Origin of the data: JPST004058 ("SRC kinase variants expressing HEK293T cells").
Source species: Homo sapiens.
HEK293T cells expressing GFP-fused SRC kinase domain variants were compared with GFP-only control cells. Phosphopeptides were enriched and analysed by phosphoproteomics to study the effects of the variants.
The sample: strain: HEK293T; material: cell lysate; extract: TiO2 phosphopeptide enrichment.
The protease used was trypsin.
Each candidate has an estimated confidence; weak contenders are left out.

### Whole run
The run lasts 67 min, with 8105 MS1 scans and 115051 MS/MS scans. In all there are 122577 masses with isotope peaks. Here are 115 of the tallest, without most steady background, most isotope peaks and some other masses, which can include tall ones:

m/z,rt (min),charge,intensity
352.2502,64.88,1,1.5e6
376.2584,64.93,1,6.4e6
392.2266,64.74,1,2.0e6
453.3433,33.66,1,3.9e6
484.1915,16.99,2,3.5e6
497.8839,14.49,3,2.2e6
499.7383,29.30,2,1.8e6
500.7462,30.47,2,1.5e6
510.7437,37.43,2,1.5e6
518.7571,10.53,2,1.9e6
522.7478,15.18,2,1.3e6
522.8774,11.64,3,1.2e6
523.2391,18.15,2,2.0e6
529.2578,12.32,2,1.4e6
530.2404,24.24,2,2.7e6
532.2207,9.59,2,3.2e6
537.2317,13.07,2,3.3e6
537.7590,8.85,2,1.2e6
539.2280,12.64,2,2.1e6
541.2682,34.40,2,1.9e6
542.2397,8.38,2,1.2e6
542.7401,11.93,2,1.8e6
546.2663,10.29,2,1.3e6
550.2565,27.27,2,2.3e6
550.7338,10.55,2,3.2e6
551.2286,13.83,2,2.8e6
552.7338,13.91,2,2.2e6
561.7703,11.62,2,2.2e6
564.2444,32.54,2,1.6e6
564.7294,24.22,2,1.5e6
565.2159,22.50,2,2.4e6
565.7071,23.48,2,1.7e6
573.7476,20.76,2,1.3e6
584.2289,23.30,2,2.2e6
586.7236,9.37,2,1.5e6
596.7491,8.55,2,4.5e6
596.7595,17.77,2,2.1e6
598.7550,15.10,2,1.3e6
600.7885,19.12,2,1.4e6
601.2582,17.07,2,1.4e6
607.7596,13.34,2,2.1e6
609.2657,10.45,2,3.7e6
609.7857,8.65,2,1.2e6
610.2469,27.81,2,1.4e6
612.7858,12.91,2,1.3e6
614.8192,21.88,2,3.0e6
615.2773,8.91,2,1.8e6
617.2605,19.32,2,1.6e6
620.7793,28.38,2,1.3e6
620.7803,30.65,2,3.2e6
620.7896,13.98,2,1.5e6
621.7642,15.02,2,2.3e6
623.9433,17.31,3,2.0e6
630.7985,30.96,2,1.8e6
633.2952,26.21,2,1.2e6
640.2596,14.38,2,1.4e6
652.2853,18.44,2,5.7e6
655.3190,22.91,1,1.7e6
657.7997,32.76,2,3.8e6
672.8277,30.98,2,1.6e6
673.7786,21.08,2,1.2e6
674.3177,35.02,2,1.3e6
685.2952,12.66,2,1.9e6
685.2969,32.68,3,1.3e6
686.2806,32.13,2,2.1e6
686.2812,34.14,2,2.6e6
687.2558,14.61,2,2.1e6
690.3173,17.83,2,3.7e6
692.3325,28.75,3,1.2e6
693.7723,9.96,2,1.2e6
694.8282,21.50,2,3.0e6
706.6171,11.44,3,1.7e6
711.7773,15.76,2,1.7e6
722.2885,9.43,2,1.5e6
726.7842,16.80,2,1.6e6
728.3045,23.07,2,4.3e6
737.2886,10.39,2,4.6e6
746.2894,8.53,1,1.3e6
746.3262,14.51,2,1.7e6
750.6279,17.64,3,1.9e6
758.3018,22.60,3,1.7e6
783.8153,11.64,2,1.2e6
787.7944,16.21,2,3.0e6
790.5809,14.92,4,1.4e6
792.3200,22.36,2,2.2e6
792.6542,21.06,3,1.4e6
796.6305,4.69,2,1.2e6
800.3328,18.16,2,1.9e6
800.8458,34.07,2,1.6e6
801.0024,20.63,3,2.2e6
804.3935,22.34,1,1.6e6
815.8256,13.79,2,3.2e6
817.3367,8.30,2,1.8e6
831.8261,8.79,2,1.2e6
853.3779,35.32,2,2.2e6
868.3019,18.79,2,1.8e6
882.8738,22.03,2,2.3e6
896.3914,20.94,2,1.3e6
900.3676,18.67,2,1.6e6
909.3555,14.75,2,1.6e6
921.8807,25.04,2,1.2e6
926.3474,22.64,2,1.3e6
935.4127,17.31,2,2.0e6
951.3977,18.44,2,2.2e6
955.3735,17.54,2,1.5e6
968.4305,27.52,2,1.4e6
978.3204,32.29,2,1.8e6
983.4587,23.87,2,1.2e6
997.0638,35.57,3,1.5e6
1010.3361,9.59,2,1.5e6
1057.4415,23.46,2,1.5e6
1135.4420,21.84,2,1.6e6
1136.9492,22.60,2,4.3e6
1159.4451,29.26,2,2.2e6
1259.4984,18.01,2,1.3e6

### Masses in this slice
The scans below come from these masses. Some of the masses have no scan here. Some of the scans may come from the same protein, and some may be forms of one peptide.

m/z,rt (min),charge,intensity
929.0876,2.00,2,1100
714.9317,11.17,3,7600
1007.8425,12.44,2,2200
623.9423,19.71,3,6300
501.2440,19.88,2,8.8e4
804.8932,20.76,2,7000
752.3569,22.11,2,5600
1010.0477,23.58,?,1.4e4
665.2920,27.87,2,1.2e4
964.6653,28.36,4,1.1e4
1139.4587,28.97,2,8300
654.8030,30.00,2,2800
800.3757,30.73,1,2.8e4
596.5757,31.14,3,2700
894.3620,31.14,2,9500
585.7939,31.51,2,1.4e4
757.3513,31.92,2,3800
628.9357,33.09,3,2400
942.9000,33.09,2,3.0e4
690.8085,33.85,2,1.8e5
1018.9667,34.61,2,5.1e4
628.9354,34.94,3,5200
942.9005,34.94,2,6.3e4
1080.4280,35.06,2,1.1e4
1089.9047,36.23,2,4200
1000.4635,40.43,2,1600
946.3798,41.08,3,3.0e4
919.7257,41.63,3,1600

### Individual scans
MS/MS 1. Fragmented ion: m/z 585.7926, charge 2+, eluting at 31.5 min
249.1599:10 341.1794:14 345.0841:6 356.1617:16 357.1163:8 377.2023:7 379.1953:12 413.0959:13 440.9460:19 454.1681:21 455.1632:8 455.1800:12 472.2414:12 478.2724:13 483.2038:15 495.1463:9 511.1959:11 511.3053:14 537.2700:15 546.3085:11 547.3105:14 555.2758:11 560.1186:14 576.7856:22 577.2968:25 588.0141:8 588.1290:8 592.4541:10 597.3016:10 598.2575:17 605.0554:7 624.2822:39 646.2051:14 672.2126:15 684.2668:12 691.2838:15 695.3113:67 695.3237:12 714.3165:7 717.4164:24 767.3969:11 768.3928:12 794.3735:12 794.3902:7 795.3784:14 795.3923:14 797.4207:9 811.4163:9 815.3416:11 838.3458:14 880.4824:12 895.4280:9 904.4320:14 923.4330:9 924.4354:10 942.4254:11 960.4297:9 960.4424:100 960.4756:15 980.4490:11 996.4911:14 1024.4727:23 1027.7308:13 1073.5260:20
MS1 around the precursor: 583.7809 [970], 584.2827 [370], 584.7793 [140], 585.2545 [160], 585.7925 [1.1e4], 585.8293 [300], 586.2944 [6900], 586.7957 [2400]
Fragment annotation:
y3 +ETK	377.20
y5 +AV	547.31
y7 +GL	717.42
y8 +Y(+79.97)	960.44
y9 +I	1073.53
y9++	537.27
b3 +PIY(+79.97)	454.17
b4 +G	511.20
b5 +L	624.28
b6 +A	695.31
b7 +V	794.39
b8 +E	923.43
b9 +T	1024.47
y8-H2O	942.43
a4	483.20
a8	895.43
prec-H2O++	576.79
Putative peptide: PIY(+79.97)GLAVETK (prob. 90%)
From: Zinc finger transcription factor Trps1 (TRPS1, Q9UHF7)

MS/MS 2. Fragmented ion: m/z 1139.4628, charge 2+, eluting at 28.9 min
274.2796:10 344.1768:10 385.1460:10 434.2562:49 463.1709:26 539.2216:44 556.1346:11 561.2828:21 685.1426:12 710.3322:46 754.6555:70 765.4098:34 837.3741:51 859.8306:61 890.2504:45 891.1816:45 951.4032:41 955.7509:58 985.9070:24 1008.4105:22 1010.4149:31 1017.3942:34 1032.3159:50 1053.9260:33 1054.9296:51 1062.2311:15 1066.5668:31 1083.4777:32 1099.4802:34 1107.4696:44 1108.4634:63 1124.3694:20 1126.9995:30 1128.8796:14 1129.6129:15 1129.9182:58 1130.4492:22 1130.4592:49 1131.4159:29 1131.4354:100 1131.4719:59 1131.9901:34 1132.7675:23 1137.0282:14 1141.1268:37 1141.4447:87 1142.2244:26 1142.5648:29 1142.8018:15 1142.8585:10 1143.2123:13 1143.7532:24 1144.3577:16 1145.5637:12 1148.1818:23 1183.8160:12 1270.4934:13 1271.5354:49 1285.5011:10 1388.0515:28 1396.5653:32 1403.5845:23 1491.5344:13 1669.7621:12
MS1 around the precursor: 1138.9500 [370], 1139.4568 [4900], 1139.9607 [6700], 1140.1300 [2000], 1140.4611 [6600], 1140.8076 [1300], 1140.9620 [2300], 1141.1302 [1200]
Fragment annotation:
y5	561.28
y8 +Y(+79.97)GF	1008.41
y17++	1053.93
b5	539.22
b11	1270.49
prec-H2O++	1130.46
Putative peptide: GNHETDNM(+15.99)NQIY(+79.97)GFEGEVK (prob. 60%) or none of these (prob. 40%)
From: Serine/threonine-protein phosphatase 5 (PPP5C, P53041), if the peptide is right

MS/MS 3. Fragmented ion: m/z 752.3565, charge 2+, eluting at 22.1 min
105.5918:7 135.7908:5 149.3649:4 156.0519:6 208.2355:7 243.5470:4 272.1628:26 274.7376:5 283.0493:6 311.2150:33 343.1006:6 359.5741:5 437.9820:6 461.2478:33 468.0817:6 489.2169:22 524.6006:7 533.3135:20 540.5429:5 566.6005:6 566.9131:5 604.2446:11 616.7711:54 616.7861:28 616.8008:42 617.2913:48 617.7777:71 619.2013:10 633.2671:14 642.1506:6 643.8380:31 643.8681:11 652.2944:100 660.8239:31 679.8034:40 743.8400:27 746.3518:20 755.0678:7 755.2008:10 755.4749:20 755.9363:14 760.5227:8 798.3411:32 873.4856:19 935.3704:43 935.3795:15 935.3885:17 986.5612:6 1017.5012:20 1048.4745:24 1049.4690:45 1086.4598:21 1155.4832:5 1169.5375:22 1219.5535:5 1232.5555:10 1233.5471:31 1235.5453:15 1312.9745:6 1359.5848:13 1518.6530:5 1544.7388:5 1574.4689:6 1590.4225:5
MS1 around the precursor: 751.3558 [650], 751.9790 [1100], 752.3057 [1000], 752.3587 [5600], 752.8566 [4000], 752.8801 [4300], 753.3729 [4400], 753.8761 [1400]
Fragment annotation:
y3 +Y(+79.97)VK	489.22
y4 +D	604.24
y7 +HGH	935.38
y8 +I	1048.47
y10 +PS	1232.56
y10++	616.77
y11++ +A	652.29
b3 +SLA	272.16
prec-NH3++	743.84
Putative peptide: SLAPSIHGHDY(+79.97)VK (prob. 99%)
From: DNA replication licensing factor MCM3 (MCM3, P25205)

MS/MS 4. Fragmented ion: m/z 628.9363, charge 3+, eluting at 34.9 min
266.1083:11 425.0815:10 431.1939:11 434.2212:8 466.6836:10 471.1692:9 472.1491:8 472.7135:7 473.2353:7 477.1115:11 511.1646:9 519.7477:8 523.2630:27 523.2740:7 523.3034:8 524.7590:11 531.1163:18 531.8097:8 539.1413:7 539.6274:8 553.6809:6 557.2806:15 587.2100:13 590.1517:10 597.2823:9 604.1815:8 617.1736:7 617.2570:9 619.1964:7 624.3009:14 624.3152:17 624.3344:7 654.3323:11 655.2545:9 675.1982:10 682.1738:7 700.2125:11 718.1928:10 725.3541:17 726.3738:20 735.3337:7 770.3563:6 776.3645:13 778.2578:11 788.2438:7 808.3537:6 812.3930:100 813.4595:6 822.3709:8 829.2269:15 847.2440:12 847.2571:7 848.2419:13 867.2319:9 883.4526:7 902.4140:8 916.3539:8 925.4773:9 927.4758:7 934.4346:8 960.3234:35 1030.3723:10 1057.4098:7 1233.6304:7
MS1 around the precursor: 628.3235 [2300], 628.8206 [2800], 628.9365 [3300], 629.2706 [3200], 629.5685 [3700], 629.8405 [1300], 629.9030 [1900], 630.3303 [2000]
Fragment annotation:
y4	523.26
y5 +T	624.32
y6 +T	725.35
y7 +S	812.39
y8 +I	925.48
b5	718.19
b6 +E	847.24
b7 +L	960.32
b6-H2O	829.23
b6 13C	848.24
Putative peptide: DY(+79.97)EETELISTTANYR (prob. 99%)
From: Protein Red (IK, Q13123)

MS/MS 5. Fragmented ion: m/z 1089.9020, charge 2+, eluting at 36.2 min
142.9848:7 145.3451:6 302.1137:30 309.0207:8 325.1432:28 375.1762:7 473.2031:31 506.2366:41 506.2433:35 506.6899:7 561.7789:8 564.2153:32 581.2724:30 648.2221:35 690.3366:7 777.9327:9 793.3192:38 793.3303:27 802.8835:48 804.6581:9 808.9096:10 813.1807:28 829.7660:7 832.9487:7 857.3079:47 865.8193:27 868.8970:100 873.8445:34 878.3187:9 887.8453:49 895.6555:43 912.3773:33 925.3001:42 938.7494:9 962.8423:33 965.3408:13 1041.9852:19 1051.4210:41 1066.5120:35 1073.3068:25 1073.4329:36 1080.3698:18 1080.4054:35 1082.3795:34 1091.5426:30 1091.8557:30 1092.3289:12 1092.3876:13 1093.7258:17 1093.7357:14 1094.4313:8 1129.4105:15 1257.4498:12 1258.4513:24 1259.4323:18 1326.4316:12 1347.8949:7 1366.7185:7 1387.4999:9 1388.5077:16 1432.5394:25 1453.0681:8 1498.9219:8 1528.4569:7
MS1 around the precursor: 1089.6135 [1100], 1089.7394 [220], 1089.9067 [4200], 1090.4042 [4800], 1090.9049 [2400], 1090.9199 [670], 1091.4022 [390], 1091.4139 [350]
Fragment annotation:
y4	506.24
y6 +EY(+79.97)	878.32
y7 +S	965.34
y9 +EY	1257.45
y13++	865.82
b2 +WD	302.11
b4 +FD	564.22
b6 +TQ	793.32
b8 +EE	1051.42
y13-NH3++	857.31
Putative peptide: WDFDTQEEYSEY(+79.97)MNNK (prob. 98%)
From: Protein Red (IK, Q13123)

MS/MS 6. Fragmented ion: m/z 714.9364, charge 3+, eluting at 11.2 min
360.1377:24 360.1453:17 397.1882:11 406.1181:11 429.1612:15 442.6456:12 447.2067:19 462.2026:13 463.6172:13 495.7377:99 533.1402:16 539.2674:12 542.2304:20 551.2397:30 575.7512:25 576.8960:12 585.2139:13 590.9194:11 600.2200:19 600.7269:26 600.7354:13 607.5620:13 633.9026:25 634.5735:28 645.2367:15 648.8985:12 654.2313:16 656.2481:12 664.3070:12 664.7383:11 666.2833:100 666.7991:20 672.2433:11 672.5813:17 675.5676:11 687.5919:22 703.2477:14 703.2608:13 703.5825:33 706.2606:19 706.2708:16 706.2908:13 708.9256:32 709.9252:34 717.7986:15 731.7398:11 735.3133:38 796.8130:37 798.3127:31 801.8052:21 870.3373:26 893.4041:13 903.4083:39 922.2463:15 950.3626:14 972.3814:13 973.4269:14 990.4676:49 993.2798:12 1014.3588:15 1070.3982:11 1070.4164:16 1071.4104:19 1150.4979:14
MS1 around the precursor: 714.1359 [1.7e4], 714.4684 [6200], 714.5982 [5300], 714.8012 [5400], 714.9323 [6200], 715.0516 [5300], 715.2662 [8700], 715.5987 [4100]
Fragment annotation:
y5	664.31
y7 +TQ	893.40
y7++	447.21
y8 +P	990.47
y8++	495.74
y9 +C(+57.02)	1150.50
y9++	575.75
y12++ +Y(+79.97)QA	796.81
y13++ +M(+15.99)	870.34
y14+++ +C(+57.02)	633.90
b6	922.25
b7 +A	993.28
y8-NH3	973.43
b4-H2O	533.14
prec-H2O+++	708.93
Putative peptide: ENC(+57.02)M(+15.99)Y(+79.97)QAC(+57.02)PTQDC(+57.02)NKK (prob. 90%)
From: Replication protein A 70 kDa DNA-binding subunit (RPA1, P27694)

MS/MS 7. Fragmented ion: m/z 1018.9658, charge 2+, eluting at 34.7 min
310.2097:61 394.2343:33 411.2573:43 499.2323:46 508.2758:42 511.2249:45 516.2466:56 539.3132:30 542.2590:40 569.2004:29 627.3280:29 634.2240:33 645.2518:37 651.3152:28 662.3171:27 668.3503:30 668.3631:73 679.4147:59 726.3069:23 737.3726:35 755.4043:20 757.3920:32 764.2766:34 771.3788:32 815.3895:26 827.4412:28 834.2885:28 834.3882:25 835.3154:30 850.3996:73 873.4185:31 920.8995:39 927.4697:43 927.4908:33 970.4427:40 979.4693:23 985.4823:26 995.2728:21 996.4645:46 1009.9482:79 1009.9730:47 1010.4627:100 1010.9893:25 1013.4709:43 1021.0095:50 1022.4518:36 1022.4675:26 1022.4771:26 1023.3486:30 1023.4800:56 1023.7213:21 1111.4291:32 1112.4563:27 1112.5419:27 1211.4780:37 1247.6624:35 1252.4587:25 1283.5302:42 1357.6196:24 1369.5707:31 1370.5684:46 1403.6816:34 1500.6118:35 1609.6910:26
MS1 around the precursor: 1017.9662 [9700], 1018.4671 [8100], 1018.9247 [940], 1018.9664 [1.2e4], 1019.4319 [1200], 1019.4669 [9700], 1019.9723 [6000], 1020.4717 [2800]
Fragment annotation:
y4	634.22
y6 +AE	834.29
y9 +TYI	1211.48
y11 +SA	1369.57
y15++	920.90
y16++ +V	970.44
b3 +PVL	310.21
b4 +T	411.26
b5 +Q	539.31
b6 +E	668.36
b7 +S	755.40
b9 +AT	927.47
b13	1403.68
b7-H2O	737.37
prec-H2O++	1009.95
prec-NH3++	1010.46
y11 13C	1370.57
Putative peptide: PVLTQESATYIAEEY(+79.97)SR (prob. 80%) or PVLTQESATYIAEEYS(+79.97)R (prob. 20%)
Positional isomers that this scan does not fully resolve.
From: DNA replication licensing factor MCM3 (MCM3, P25205)

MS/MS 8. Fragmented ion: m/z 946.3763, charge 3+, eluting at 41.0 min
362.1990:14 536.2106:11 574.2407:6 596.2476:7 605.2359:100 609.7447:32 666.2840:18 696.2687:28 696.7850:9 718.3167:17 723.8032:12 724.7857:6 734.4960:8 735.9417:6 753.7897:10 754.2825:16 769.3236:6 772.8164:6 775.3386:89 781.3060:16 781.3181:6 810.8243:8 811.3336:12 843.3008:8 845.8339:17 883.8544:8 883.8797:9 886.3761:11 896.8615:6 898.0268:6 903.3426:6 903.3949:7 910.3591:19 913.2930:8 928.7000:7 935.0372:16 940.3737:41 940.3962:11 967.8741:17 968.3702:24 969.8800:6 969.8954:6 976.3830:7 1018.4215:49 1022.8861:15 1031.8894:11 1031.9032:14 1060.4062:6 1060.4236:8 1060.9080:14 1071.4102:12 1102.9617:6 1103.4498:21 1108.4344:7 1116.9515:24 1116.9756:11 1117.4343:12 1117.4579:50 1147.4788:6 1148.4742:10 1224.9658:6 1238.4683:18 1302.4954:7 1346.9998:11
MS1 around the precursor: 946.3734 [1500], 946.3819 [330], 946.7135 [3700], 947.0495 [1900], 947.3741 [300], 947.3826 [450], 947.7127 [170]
Fragment annotation:
y3 +QSK	362.20
y4 +Y(+79.97)	605.24
y5 +I	718.32
y6 +G	775.34
y7 +Q	903.39
y8 +D	1018.42
y9 +E	1147.48
y9++	574.24
y11++ +DE	696.27
y12++ +D	753.79
y14++ +FL	883.85
b6	843.30
b8 +LD	1071.41
b8++	536.21
b9++ +F	609.74
b10++ +L	666.28
b11++ +D	723.80
b12++ +D	781.32
b13++ +E	845.83
b14++ +E	910.36
b15++ +D	967.87
b16++ +Q	1031.90
b17++ +G	1060.41
b18++ +I	1116.95
b19++ +Y(+79.97)	1238.47
b20++ +Q	1302.50
y7-NH3	886.38
b16-H2O++	1022.89
b18-NH3++	1108.43
prec-H2O+++	940.37
b15++ 13C	968.37
b17++ 13C	1060.91
b18++ 13C	1117.46
Putative peptide: EAQRDY(+79.97)LDFLDDEEDQGIY(+79.97)QSK (prob. 99%)
From: DNA replication licensing factor MCM3 (MCM3, P25205)

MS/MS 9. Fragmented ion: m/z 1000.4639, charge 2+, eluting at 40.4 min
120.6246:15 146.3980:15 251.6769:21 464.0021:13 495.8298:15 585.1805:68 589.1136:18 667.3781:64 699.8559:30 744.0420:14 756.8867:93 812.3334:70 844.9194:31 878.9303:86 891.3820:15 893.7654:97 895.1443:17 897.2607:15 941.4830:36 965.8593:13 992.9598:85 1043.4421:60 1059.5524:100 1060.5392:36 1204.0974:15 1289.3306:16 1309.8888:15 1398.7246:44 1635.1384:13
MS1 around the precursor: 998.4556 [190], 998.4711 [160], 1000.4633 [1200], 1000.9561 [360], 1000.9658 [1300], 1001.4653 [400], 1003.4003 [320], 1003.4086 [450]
Fragment annotation:
y9	1059.55
y12 +PLE	1398.72
y12++	699.86
y13++ +N	756.89
b7	812.33
y8-NH3	941.48
b5-NH3	585.18
Putative peptide: DEENNPLETEYGLSVYK (prob. 90%)
From: DNA replication licensing factor MCM3 (MCM3, P25205)

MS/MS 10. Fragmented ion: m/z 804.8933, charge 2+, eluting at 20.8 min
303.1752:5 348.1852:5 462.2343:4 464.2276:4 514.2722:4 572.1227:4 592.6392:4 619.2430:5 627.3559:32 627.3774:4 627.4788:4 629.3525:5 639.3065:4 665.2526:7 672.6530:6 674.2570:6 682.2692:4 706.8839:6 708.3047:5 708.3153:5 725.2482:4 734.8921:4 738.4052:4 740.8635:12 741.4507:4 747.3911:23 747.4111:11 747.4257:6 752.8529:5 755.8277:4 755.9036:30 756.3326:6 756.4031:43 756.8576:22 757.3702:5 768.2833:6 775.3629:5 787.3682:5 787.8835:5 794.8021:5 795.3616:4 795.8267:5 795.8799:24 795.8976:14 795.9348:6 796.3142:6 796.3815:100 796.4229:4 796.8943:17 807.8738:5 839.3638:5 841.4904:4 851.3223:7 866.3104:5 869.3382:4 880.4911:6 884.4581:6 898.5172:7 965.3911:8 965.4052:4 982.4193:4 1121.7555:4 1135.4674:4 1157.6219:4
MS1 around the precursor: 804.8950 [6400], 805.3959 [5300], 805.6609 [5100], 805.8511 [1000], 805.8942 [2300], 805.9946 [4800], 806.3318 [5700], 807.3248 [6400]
Fragment annotation:
y2 +QR	303.18
y5 +PQV	627.36
y7 +TI	841.49
y8 +G	898.52
y9++ +E	514.27
y13++	740.86
b7	768.28
b8 +T	869.34
b9 +I	982.42
y8-H2O	880.49
b8-H2O	851.32
b9-H3PO4	884.46
b9-NH3	965.39
prec-H3PO4++	755.90
prec-H2O++	795.88
prec-NH3++	796.38
prec-H3PO4++ 13C	756.40
Putative peptide: QKASS(+79.97)EGTIPQVQR (prob. 50%) or QKAS(+79.97)SEGTIPQVQR (prob. 45%)
Positional isomers that this scan does not fully resolve.
From: U3 small nucleolar RNA-associated protein 14 homolog A (UTP14A, Q9BVJ6)

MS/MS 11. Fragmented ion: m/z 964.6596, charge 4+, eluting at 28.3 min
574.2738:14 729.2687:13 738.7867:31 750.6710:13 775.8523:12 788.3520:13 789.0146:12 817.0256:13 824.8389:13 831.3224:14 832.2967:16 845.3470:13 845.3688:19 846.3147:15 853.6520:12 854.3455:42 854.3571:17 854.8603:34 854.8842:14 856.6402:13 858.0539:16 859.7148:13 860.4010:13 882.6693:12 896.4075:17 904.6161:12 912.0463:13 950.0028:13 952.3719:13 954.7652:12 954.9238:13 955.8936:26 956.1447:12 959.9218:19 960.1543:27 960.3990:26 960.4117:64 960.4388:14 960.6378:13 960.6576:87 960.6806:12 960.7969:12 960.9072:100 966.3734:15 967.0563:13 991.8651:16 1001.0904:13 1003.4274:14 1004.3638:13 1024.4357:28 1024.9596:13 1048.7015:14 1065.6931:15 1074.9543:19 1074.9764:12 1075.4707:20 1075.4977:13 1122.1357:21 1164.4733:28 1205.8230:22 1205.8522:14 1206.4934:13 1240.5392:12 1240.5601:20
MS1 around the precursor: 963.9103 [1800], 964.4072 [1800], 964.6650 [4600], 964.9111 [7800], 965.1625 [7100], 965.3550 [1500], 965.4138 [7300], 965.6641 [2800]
Fragment annotation:
y10++	574.27
y17++	959.92
y18++ +E	1024.44
y19++ +T	1074.98
y22+++ +SNV	817.03
y23+++ +Q	859.71
b9	1164.47
b6-H2O	831.32
b6-NH3	832.30
prec-H2O++++	960.15
prec-NH3++++	960.40
prec-H2O++++ 13C	960.41
prec-H2O++++ 13C2	960.66
prec-H2O++++ 13C3	960.91
y19++ 13C	1075.47
Putative peptide: QISY(+79.97)NYSDLDQSNVTEETPEGEEHHPVADTENK (prob. 45%) or QISYNY(+79.97)SDLDQSNVTEETPEGEEHHPVADTENK (prob. 15%) or none of these (prob. 40%)
Positional isomers that this scan does not fully resolve.
From: SERPINE1 mRNA-binding protein 1 (SERBP1, Q8NC51), if the peptide is right

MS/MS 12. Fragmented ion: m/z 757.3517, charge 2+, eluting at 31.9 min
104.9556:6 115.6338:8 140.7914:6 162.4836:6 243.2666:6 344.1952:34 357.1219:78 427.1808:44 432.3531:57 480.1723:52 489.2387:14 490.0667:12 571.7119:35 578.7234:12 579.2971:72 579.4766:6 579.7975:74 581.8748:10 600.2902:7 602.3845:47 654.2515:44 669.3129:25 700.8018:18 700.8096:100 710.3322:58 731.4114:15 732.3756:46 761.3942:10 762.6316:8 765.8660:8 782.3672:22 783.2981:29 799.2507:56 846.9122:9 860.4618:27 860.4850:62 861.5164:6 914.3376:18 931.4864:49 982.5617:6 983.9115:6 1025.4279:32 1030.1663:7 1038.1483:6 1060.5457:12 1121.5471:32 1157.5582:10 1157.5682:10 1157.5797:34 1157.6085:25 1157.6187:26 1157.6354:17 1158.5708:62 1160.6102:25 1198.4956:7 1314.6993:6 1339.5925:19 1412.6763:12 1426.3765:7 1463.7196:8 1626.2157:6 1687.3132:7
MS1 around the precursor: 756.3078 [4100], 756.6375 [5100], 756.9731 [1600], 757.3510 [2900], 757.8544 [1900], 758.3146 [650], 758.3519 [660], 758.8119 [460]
Fragment annotation:
y7	731.41
y8 +E	860.46
y9 +A	931.49
y10 +E	1060.55
y11 +P	1157.58
y11++	579.30
y12++ +Y(+79.97)	700.81
b2 +LY(+79.97)	357.12
b5 +PEA	654.25
b6 +E	783.30
b8 +EI	1025.43
b12	1339.59
y3-NH3	344.20
int. PEAE	427.18
int. PEAEEI	669.31
y11++ 13C	579.80
Putative peptide: LY(+79.97)PEAEEIGASVR (prob. 99%)
From: RUN and FYVE domain-containing protein 2 (RUFY2, Q8WXA3)

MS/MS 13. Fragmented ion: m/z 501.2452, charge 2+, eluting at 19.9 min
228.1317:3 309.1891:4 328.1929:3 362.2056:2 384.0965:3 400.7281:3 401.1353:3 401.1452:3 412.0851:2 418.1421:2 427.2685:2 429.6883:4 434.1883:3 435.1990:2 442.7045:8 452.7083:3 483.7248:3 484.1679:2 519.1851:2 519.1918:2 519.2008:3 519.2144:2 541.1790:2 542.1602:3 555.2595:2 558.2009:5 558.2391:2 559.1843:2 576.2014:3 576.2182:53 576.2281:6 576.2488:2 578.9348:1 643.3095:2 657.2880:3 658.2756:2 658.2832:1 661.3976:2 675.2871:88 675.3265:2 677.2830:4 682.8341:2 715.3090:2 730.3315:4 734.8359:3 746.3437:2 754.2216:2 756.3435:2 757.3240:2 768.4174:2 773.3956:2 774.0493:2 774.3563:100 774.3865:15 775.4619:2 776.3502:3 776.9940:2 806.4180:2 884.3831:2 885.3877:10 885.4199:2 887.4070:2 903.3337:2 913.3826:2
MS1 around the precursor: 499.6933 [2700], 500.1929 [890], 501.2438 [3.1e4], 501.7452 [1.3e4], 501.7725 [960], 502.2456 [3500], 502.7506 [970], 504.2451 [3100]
Fragment annotation:
y2 +Y(+79.97)R	418.14
y3 +T	519.19
y4 +G	576.22
y5 +V	675.29
y6 +V	774.36
b2 +VQ	228.13
y4-H2O	558.20
y4-NH3	559.18
y5-H2O	657.29
y6-H2O	756.34
y6-NH3	757.32
y7-NH3	885.39
y7-H2O++	442.70
b3-H2O	309.19
Putative peptide: VQVVGTY(+79.97)R (prob. 99%)
From: DNA replication licensing factor MCM3 (MCM3, P25205)

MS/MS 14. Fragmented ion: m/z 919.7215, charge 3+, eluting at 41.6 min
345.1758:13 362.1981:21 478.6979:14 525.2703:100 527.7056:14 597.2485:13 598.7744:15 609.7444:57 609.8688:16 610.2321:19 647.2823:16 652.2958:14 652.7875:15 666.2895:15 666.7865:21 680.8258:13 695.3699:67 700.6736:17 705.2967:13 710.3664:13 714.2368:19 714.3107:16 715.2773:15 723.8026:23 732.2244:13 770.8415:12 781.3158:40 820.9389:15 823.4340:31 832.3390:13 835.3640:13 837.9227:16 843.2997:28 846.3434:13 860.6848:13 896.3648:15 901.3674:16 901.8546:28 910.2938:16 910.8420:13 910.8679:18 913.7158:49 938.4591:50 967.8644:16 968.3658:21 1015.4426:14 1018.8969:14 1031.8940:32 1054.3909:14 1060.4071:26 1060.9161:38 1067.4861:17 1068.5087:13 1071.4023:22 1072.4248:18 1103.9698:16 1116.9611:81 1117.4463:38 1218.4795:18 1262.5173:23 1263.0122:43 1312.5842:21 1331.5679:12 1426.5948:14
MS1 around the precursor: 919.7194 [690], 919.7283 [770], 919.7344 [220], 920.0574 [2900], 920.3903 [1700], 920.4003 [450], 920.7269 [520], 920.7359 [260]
Compared with scan 8, this peptide measures about 79.96 Da lighter. Recurring here: that scan's b10++, b11++, b12++, b15++, b16++, b17++, b18++ and y3. Shifted by that mass, divided by the ion's charge: scan 8's b20++ to 1262.52, y4 to 525.27, y6 to 695.37, y7 to 823.43, y8 to 938.46.
Fragment annotation:
y3 +QSK	362.20
y4 +Y	525.27
y6 +GI	695.37
y7 +Q	823.43
y8 +D	938.46
y9 +E	1067.49
y10++ +E	598.77
y12 +DD	1426.59
b6	843.30
b7++ +L	478.70
b8 +D	1071.40
b9 +F	1218.48
b9++	609.74
b10 +L	1331.57
b10++	666.29
b11++ +D	723.80
b12++ +D	781.32
b15++ +EED	967.86
b16++ +Q	1031.89
b17++ +G	1060.41
b18++ +I	1116.96
b20++ +YQ	1262.52
y3-NH3	345.18
y11-H2O++	647.28
y12-NH3++	705.30
y14-NH3++	835.36
b8-NH3	1054.39
b8-NH3++	527.71
b11-NH3++	715.28
b14-H2O++	901.37
b14-NH3++	901.85
prec-H2O+++	913.72
b10++ 13C	666.79
b15++ 13C	968.37
b17++ 13C	1060.92
b20++ 13C	1263.01
Putative peptide: EAQRDY(+79.97)LDFLDDEEDQGIYQSK (prob. 99%)
From: DNA replication licensing factor MCM3 (MCM3, P25205)

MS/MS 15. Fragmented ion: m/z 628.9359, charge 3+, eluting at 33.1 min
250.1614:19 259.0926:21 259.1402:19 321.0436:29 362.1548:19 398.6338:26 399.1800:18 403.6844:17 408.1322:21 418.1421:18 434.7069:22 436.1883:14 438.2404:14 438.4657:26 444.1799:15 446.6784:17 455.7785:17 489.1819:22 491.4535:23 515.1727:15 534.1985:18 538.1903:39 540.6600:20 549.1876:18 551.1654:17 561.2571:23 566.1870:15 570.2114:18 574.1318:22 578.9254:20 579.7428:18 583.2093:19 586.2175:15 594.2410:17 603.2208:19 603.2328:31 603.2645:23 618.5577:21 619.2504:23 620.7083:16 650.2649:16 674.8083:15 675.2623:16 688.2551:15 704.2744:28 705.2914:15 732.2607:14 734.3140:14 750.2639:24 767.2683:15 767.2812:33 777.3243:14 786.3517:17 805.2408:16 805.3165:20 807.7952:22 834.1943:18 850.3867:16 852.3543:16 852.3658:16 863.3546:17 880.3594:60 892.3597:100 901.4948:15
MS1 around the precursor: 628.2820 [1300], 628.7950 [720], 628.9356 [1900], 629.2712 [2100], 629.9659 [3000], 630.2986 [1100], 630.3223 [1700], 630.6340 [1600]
Fragment annotation:
y2 +Y(+79.97)R	418.14
y4 +AN	603.23
y5 +T	704.27
y6 +T	805.32
y7 +S	892.36
y7++	446.68
y11++	674.81
b3 +DYE	408.13
b6 +ETE	767.27
b7 +L	880.36
y3-NH3	515.17
a7	852.35
int. EETE	489.18
Putative peptide: DYEETELISTTANY(+79.97)R (prob. 99%)
From: Protein Red (IK, Q13123)

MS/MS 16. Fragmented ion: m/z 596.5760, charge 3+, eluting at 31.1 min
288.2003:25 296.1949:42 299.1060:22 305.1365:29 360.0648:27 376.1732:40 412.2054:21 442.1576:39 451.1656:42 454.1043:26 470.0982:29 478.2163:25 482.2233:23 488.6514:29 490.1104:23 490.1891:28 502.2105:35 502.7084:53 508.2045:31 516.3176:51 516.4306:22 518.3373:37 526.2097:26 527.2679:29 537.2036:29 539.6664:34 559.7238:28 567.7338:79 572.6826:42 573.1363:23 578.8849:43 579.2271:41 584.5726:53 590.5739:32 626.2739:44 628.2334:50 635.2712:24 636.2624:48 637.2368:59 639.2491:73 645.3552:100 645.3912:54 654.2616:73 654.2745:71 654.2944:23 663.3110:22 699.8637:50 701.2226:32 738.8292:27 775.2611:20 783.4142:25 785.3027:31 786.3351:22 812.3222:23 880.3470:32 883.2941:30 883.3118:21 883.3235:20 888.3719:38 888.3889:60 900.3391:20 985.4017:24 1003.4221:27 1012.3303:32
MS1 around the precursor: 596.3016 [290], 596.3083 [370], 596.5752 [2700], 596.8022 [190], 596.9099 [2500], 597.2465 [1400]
Fragment annotation:
y2 +IR	288.20
y4 +EV	516.32
y5 +E	645.36
y6 +Y(+79.97)	888.39
y7 +D	1003.42
y7++	502.21
y8++ +M	567.73
b6	654.26
b7 +M	785.30
b8 +D	900.34
b11++ +Y(+79.97)EE	701.22
y7-H2O	985.40
b4-H2O	376.17
b5-NH3	508.20
b6-H2O	636.26
b6-NH3	637.24
b8-NH3	883.31
b8-NH3++	442.16
a6	626.27
prec-H2O+++	590.57
Putative peptide: QAHGMEMDY(+79.97)EEVIR (prob. 99%)
From: Syntaxin-binding protein 4 (STXBP4, Q6ZWJ1)

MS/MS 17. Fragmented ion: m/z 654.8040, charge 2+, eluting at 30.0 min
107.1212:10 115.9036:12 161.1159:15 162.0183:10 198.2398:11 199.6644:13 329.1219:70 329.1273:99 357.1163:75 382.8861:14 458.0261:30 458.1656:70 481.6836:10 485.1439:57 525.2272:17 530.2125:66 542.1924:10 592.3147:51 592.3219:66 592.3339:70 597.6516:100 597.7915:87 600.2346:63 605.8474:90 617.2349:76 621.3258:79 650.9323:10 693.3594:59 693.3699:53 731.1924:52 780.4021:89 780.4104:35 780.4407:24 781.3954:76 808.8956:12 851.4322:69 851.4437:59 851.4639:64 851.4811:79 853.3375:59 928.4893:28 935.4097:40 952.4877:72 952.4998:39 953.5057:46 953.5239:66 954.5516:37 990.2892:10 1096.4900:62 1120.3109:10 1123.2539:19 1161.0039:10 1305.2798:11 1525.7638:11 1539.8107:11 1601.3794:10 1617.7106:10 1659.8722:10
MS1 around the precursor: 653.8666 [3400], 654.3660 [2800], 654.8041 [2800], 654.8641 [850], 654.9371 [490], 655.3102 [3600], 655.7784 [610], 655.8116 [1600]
Fragment annotation:
y5	592.32
y6 +T	693.37
y7 +S	780.40
y8 +A	851.43
y9 +T	952.49
b2 +Y(+79.97)I	357.12
b3 +T	458.17
b8	935.41
a2	329.13
Putative peptide: Y(+79.97)ITASTFAQAR (prob. 99%)
From: Ribonucleases P/MRP protein subunit POP1 (POP1, Q99575)

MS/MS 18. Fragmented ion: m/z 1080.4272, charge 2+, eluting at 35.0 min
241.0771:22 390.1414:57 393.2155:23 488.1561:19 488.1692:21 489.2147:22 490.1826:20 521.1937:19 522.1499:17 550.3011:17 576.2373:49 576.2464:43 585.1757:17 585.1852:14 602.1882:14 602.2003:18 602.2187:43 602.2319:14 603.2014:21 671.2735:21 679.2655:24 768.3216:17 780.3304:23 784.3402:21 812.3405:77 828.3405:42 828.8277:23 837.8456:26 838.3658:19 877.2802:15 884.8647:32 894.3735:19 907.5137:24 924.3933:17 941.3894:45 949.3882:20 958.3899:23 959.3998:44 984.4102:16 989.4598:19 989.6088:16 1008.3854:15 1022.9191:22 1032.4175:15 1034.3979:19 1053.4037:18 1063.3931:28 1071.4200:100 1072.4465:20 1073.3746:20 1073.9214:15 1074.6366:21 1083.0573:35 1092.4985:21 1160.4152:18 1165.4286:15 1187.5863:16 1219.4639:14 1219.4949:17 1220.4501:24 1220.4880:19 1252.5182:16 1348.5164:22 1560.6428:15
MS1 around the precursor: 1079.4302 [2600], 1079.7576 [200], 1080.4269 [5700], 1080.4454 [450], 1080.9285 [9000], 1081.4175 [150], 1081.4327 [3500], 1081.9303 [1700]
Fragment annotation:
y2 +Y(+79.97)K	390.14
y3 +V	489.21
y4 +S	576.25
y9	1219.46
y10 +E	1348.52
y15++	958.39
y16++ +E	1022.92
b4	488.16
b5 +N	602.20
b7 +PL	812.34
b8 +E	941.39
y13-NH3++	828.34
y14-H2O++	884.86
y15-H2O++	949.39
b5-NH3	585.18
a7	784.34
prec-H2O++	1071.42
Putative peptide: DEENNPLETEY(+79.97)GLSVY(+79.97)K (prob. 95%) or DEENNPLET(+79.97)EYGLSVY(+79.97)K (prob. 5%)
Positional isomers that this scan does not fully resolve.
From: DNA replication licensing factor MCM3 (MCM3, P25205)

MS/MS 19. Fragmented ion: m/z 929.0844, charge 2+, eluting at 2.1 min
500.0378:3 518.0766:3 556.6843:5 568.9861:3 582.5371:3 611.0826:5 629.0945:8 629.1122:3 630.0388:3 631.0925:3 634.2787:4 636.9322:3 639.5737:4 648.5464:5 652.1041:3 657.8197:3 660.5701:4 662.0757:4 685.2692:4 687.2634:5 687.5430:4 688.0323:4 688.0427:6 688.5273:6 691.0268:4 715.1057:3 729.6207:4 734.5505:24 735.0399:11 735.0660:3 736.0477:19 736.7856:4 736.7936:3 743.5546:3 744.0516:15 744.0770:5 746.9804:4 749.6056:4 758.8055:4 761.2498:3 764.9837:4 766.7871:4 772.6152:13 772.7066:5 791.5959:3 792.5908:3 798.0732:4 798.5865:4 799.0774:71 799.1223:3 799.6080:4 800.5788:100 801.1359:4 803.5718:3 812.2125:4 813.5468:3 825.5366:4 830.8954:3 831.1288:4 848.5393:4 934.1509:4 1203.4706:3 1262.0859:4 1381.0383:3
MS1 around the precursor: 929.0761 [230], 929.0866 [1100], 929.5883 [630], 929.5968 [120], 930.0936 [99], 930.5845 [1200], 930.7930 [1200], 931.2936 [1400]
Fragment annotation: no assignments
Putative peptide: IITGKTGVLPPPTLPKPK (prob. 50%) or none of these (prob. 50%)
From: Xin actin-binding repeat-containing protein 2 (XIRP2, A4UGR9), if the peptide is right

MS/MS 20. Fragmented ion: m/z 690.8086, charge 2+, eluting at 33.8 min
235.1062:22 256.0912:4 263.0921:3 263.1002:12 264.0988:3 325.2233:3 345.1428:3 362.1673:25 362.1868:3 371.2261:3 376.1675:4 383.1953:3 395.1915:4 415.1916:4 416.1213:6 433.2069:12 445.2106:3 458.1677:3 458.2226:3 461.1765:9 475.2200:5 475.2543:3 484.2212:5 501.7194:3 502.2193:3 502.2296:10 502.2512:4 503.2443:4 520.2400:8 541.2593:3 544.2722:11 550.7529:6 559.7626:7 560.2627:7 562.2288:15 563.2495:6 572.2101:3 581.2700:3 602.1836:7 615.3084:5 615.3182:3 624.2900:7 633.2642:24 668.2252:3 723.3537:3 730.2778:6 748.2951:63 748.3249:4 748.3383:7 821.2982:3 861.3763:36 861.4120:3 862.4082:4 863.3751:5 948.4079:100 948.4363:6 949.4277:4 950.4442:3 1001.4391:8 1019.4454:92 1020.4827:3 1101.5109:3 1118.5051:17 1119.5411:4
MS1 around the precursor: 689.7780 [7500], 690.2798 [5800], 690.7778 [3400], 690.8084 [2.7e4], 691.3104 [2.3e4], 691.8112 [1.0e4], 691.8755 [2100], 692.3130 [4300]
Fragment annotation:
y3 +Y(+79.97)AK	461.18
y4 +T	562.23
y5 +A	633.26
y6 +D	748.30
y7 +I	861.38
y8 +S	948.41
y9 +A	1019.45
y10 +V	1118.51
y10++	559.76
b2 +DF	263.10
b3 +V	362.17
b4 +A	433.21
b5 +S	520.24
b7 +ID	748.34
y6-H2O	730.28
y9-H2O	1001.44
y9-NH3++	501.72
y10-H2O++	550.75
y11-H2O++	624.29
b4-H2O	415.19
b5-H2O	502.23
b6-H2O	615.32
a2	235.11
int. VASI	371.23
int. ATY(+79.97)	416.12
y9-NH3++ 13C	502.22
y10++ 13C	560.26
Putative peptide: DFVASIDATY(+79.97)AK (prob. 99%)
From: DNA replication licensing factor MCM3 (MCM3, P25205)

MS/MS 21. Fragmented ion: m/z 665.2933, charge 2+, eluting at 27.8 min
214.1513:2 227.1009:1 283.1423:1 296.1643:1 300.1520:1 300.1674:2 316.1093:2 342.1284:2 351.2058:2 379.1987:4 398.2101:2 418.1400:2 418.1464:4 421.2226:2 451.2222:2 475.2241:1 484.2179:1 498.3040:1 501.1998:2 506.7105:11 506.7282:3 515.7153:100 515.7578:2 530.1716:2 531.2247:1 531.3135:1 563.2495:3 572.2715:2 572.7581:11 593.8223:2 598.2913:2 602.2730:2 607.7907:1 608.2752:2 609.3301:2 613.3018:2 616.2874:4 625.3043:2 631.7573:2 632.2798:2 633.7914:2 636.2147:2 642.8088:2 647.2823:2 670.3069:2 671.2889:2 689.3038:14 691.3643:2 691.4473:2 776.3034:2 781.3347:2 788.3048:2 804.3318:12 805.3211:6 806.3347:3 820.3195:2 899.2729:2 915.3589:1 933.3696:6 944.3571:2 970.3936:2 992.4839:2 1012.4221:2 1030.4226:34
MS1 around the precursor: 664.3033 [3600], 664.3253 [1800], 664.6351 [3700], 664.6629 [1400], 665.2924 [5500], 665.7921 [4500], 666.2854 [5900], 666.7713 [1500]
Fragment annotation:
y2 +Y(+79.97)R	418.15
y3 +L	531.22
y4 +T	632.28
y5 +G	689.30
y6 +D	804.33
y7 +E	933.37
y8 +P	1030.42
y8++	515.72
b3 +EGL	300.15
y5-H2O	671.29
y7-H2O	915.36
y8-H2O	1012.42
y8-H2O++	506.71
y9-H2O++	563.25
b4-H2O	379.20
b8-H2O	781.33
int. PE	227.10
int. PED	342.13
Putative peptide: EGLPEDGTLY(+79.97)R (prob. 99%)
From: General transcription factor 3C polypeptide 2 (GTF3C2, Q8WUA4)

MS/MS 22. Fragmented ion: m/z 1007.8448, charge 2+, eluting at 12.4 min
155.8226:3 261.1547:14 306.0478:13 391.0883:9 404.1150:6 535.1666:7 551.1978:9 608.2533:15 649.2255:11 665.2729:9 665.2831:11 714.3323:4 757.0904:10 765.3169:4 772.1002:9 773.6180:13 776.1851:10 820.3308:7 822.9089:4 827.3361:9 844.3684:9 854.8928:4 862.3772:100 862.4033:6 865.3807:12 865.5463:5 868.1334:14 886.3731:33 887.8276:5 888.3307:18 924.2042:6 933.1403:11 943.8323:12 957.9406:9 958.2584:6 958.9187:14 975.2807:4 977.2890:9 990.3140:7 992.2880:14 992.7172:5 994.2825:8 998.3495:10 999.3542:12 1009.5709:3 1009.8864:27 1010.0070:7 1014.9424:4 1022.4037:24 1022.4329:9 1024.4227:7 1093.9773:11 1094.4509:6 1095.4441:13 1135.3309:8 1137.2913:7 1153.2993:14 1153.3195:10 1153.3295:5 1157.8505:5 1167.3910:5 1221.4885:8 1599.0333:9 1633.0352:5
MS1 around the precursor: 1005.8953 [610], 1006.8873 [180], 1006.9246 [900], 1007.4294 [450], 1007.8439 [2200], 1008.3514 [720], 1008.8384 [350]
Fragment annotation:
y2 +NK	261.15
y6	765.32
y7 +P	862.38
y8 +C(+57.02)	1022.40
y10 +QA	1221.49
b8	1153.32
y7-H2O	844.37
b5-H2O	776.19
b7-H2O	975.28
Putative peptide: ENC(+57.02)M(+15.99)Y(+79.97)QAC(+57.02)PTQDC(+57.02)NK (prob. 90%)
From: Replication protein A 70 kDa DNA-binding subunit (RPA1, P27694)

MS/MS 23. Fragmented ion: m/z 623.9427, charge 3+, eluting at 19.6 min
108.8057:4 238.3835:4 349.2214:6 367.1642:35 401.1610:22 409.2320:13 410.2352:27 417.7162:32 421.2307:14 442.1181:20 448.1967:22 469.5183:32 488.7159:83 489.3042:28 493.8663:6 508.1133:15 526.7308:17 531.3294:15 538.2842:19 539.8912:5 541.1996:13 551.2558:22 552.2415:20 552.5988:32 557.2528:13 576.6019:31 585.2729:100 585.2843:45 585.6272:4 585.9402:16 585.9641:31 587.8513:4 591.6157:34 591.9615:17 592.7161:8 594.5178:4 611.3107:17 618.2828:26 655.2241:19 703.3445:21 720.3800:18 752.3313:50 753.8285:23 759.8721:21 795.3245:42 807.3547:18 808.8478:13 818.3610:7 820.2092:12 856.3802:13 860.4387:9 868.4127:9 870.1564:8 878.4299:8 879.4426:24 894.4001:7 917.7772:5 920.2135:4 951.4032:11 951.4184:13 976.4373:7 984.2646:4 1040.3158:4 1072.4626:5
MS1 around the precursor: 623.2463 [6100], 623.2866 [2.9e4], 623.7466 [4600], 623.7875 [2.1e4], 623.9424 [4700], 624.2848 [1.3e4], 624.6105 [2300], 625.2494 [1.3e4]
Fragment annotation:
y3 +HPR	409.23
y6 +S(+79.97)IE	818.36
y8 +GT	976.44
y8++	488.72
y13++	752.33
b5	551.26
b7 +DE	795.32
b8 +V	894.40
b9 +G	951.42
b10++ +T	526.73
y6-H3PO4	720.38
y6-NH3++	401.16
y13-H3PO4++	703.34
y14-H2O++	807.35
Putative peptide: THQPSDEVGTS(+79.97)IEHPR (prob. 90%)
From: Ribonucleases P/MRP protein subunit POP1 (POP1, Q99575)

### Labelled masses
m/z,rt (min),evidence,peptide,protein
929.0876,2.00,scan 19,IITGKTGVLPPPTLPKPK (only a guess),"XIRP2, if the peptide is right"
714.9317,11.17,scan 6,ENC(+57.02)M(+15.99)Y(+79.97)QAC(+57.02)PTQDC(+57.02)NKK,RPA1
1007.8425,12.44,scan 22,ENC(+57.02)M(+15.99)Y(+79.97)QAC(+57.02)PTQDC(+57.02)NK,RPA1
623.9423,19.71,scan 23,THQPSDEVGTS(+79.97)IEHPR,POP1
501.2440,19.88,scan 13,VQVVGTY(+79.97)R,MCM3
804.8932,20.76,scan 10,QKASS(+79.97)EGTIPQVQR (site uncertain),UTP14A
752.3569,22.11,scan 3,SLAPSIHGHDY(+79.97)VK,MCM3
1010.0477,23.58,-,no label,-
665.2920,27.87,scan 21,EGLPEDGTLY(+79.97)R,GTF3C2
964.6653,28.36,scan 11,QISY(+79.97)NYSDLDQSNVTEETPEGEEHHPVADTENK (only a guess),"SERBP1, if the peptide is right"
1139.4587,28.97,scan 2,GNHETDNM(+15.99)NQIY(+79.97)GFEGEVK (uncertain),"PPP5C, if the peptide is right"
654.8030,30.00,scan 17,Y(+79.97)ITASTFAQAR,POP1
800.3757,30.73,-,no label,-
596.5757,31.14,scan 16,QAHGMEMDY(+79.97)EEVIR,STXBP4
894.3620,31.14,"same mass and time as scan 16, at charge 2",QAHGMEMDY(+79.97)EEVIR,STXBP4
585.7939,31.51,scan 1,PIY(+79.97)GLAVETK,TRPS1
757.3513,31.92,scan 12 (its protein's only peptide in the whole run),LY(+79.97)PEAEEIGASVR,RUFY2 (rests on one peptide)
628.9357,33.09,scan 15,DYEETELISTTANY(+79.97)R,IK
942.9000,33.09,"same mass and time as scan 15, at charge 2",DYEETELISTTANY(+79.97)R,IK
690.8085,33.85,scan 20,DFVASIDATY(+79.97)AK,MCM3
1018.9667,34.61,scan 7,PVLTQESATYIAEEY(+79.97)SR (site uncertain),MCM3
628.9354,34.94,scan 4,DY(+79.97)EETELISTTANYR,IK
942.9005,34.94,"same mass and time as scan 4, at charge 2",DY(+79.97)EETELISTTANYR,IK
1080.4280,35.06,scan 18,DEENNPLETEY(+79.97)GLSVY(+79.97)K (site uncertain),MCM3
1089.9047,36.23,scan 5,WDFDTQEEYSEY(+79.97)MNNK,IK
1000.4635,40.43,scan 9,DEENNPLETEYGLSVYK,MCM3
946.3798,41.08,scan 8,EAQRDY(+79.97)LDFLDDEEDQGIY(+79.97)QSK,MCM3
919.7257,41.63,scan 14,EAQRDY(+79.97)LDFLDDEEDQGIYQSK,MCM3

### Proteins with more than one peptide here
- Scans 3, 7, 8, 9, 13, 14, 18 and 20: 6 peptides of DNA replication licensing factor MCM3 (MCM3, P25205). These scans cover residues 14-35, 82-93, 178-194, 235-242, 302-314 and 580-596 of its 808 residues.
- Scans 4, 5 and 15: 2 peptides of Protein Red (IK, Q13123). These scans cover residues 113-127 and 481-496 of its 557 residues.
- Scans 6 and 22: 2 peptides of Replication protein A 70 kDa DNA-binding subunit (RPA1, P27694). These scans cover residues 474-489 of its 616 residues.
- Scans 17 and 23: 2 peptides of Ribonucleases P/MRP protein subunit POP1 (POP1, Q99575). These scans cover residues 101-111 and 752-767 of its 1024 residues.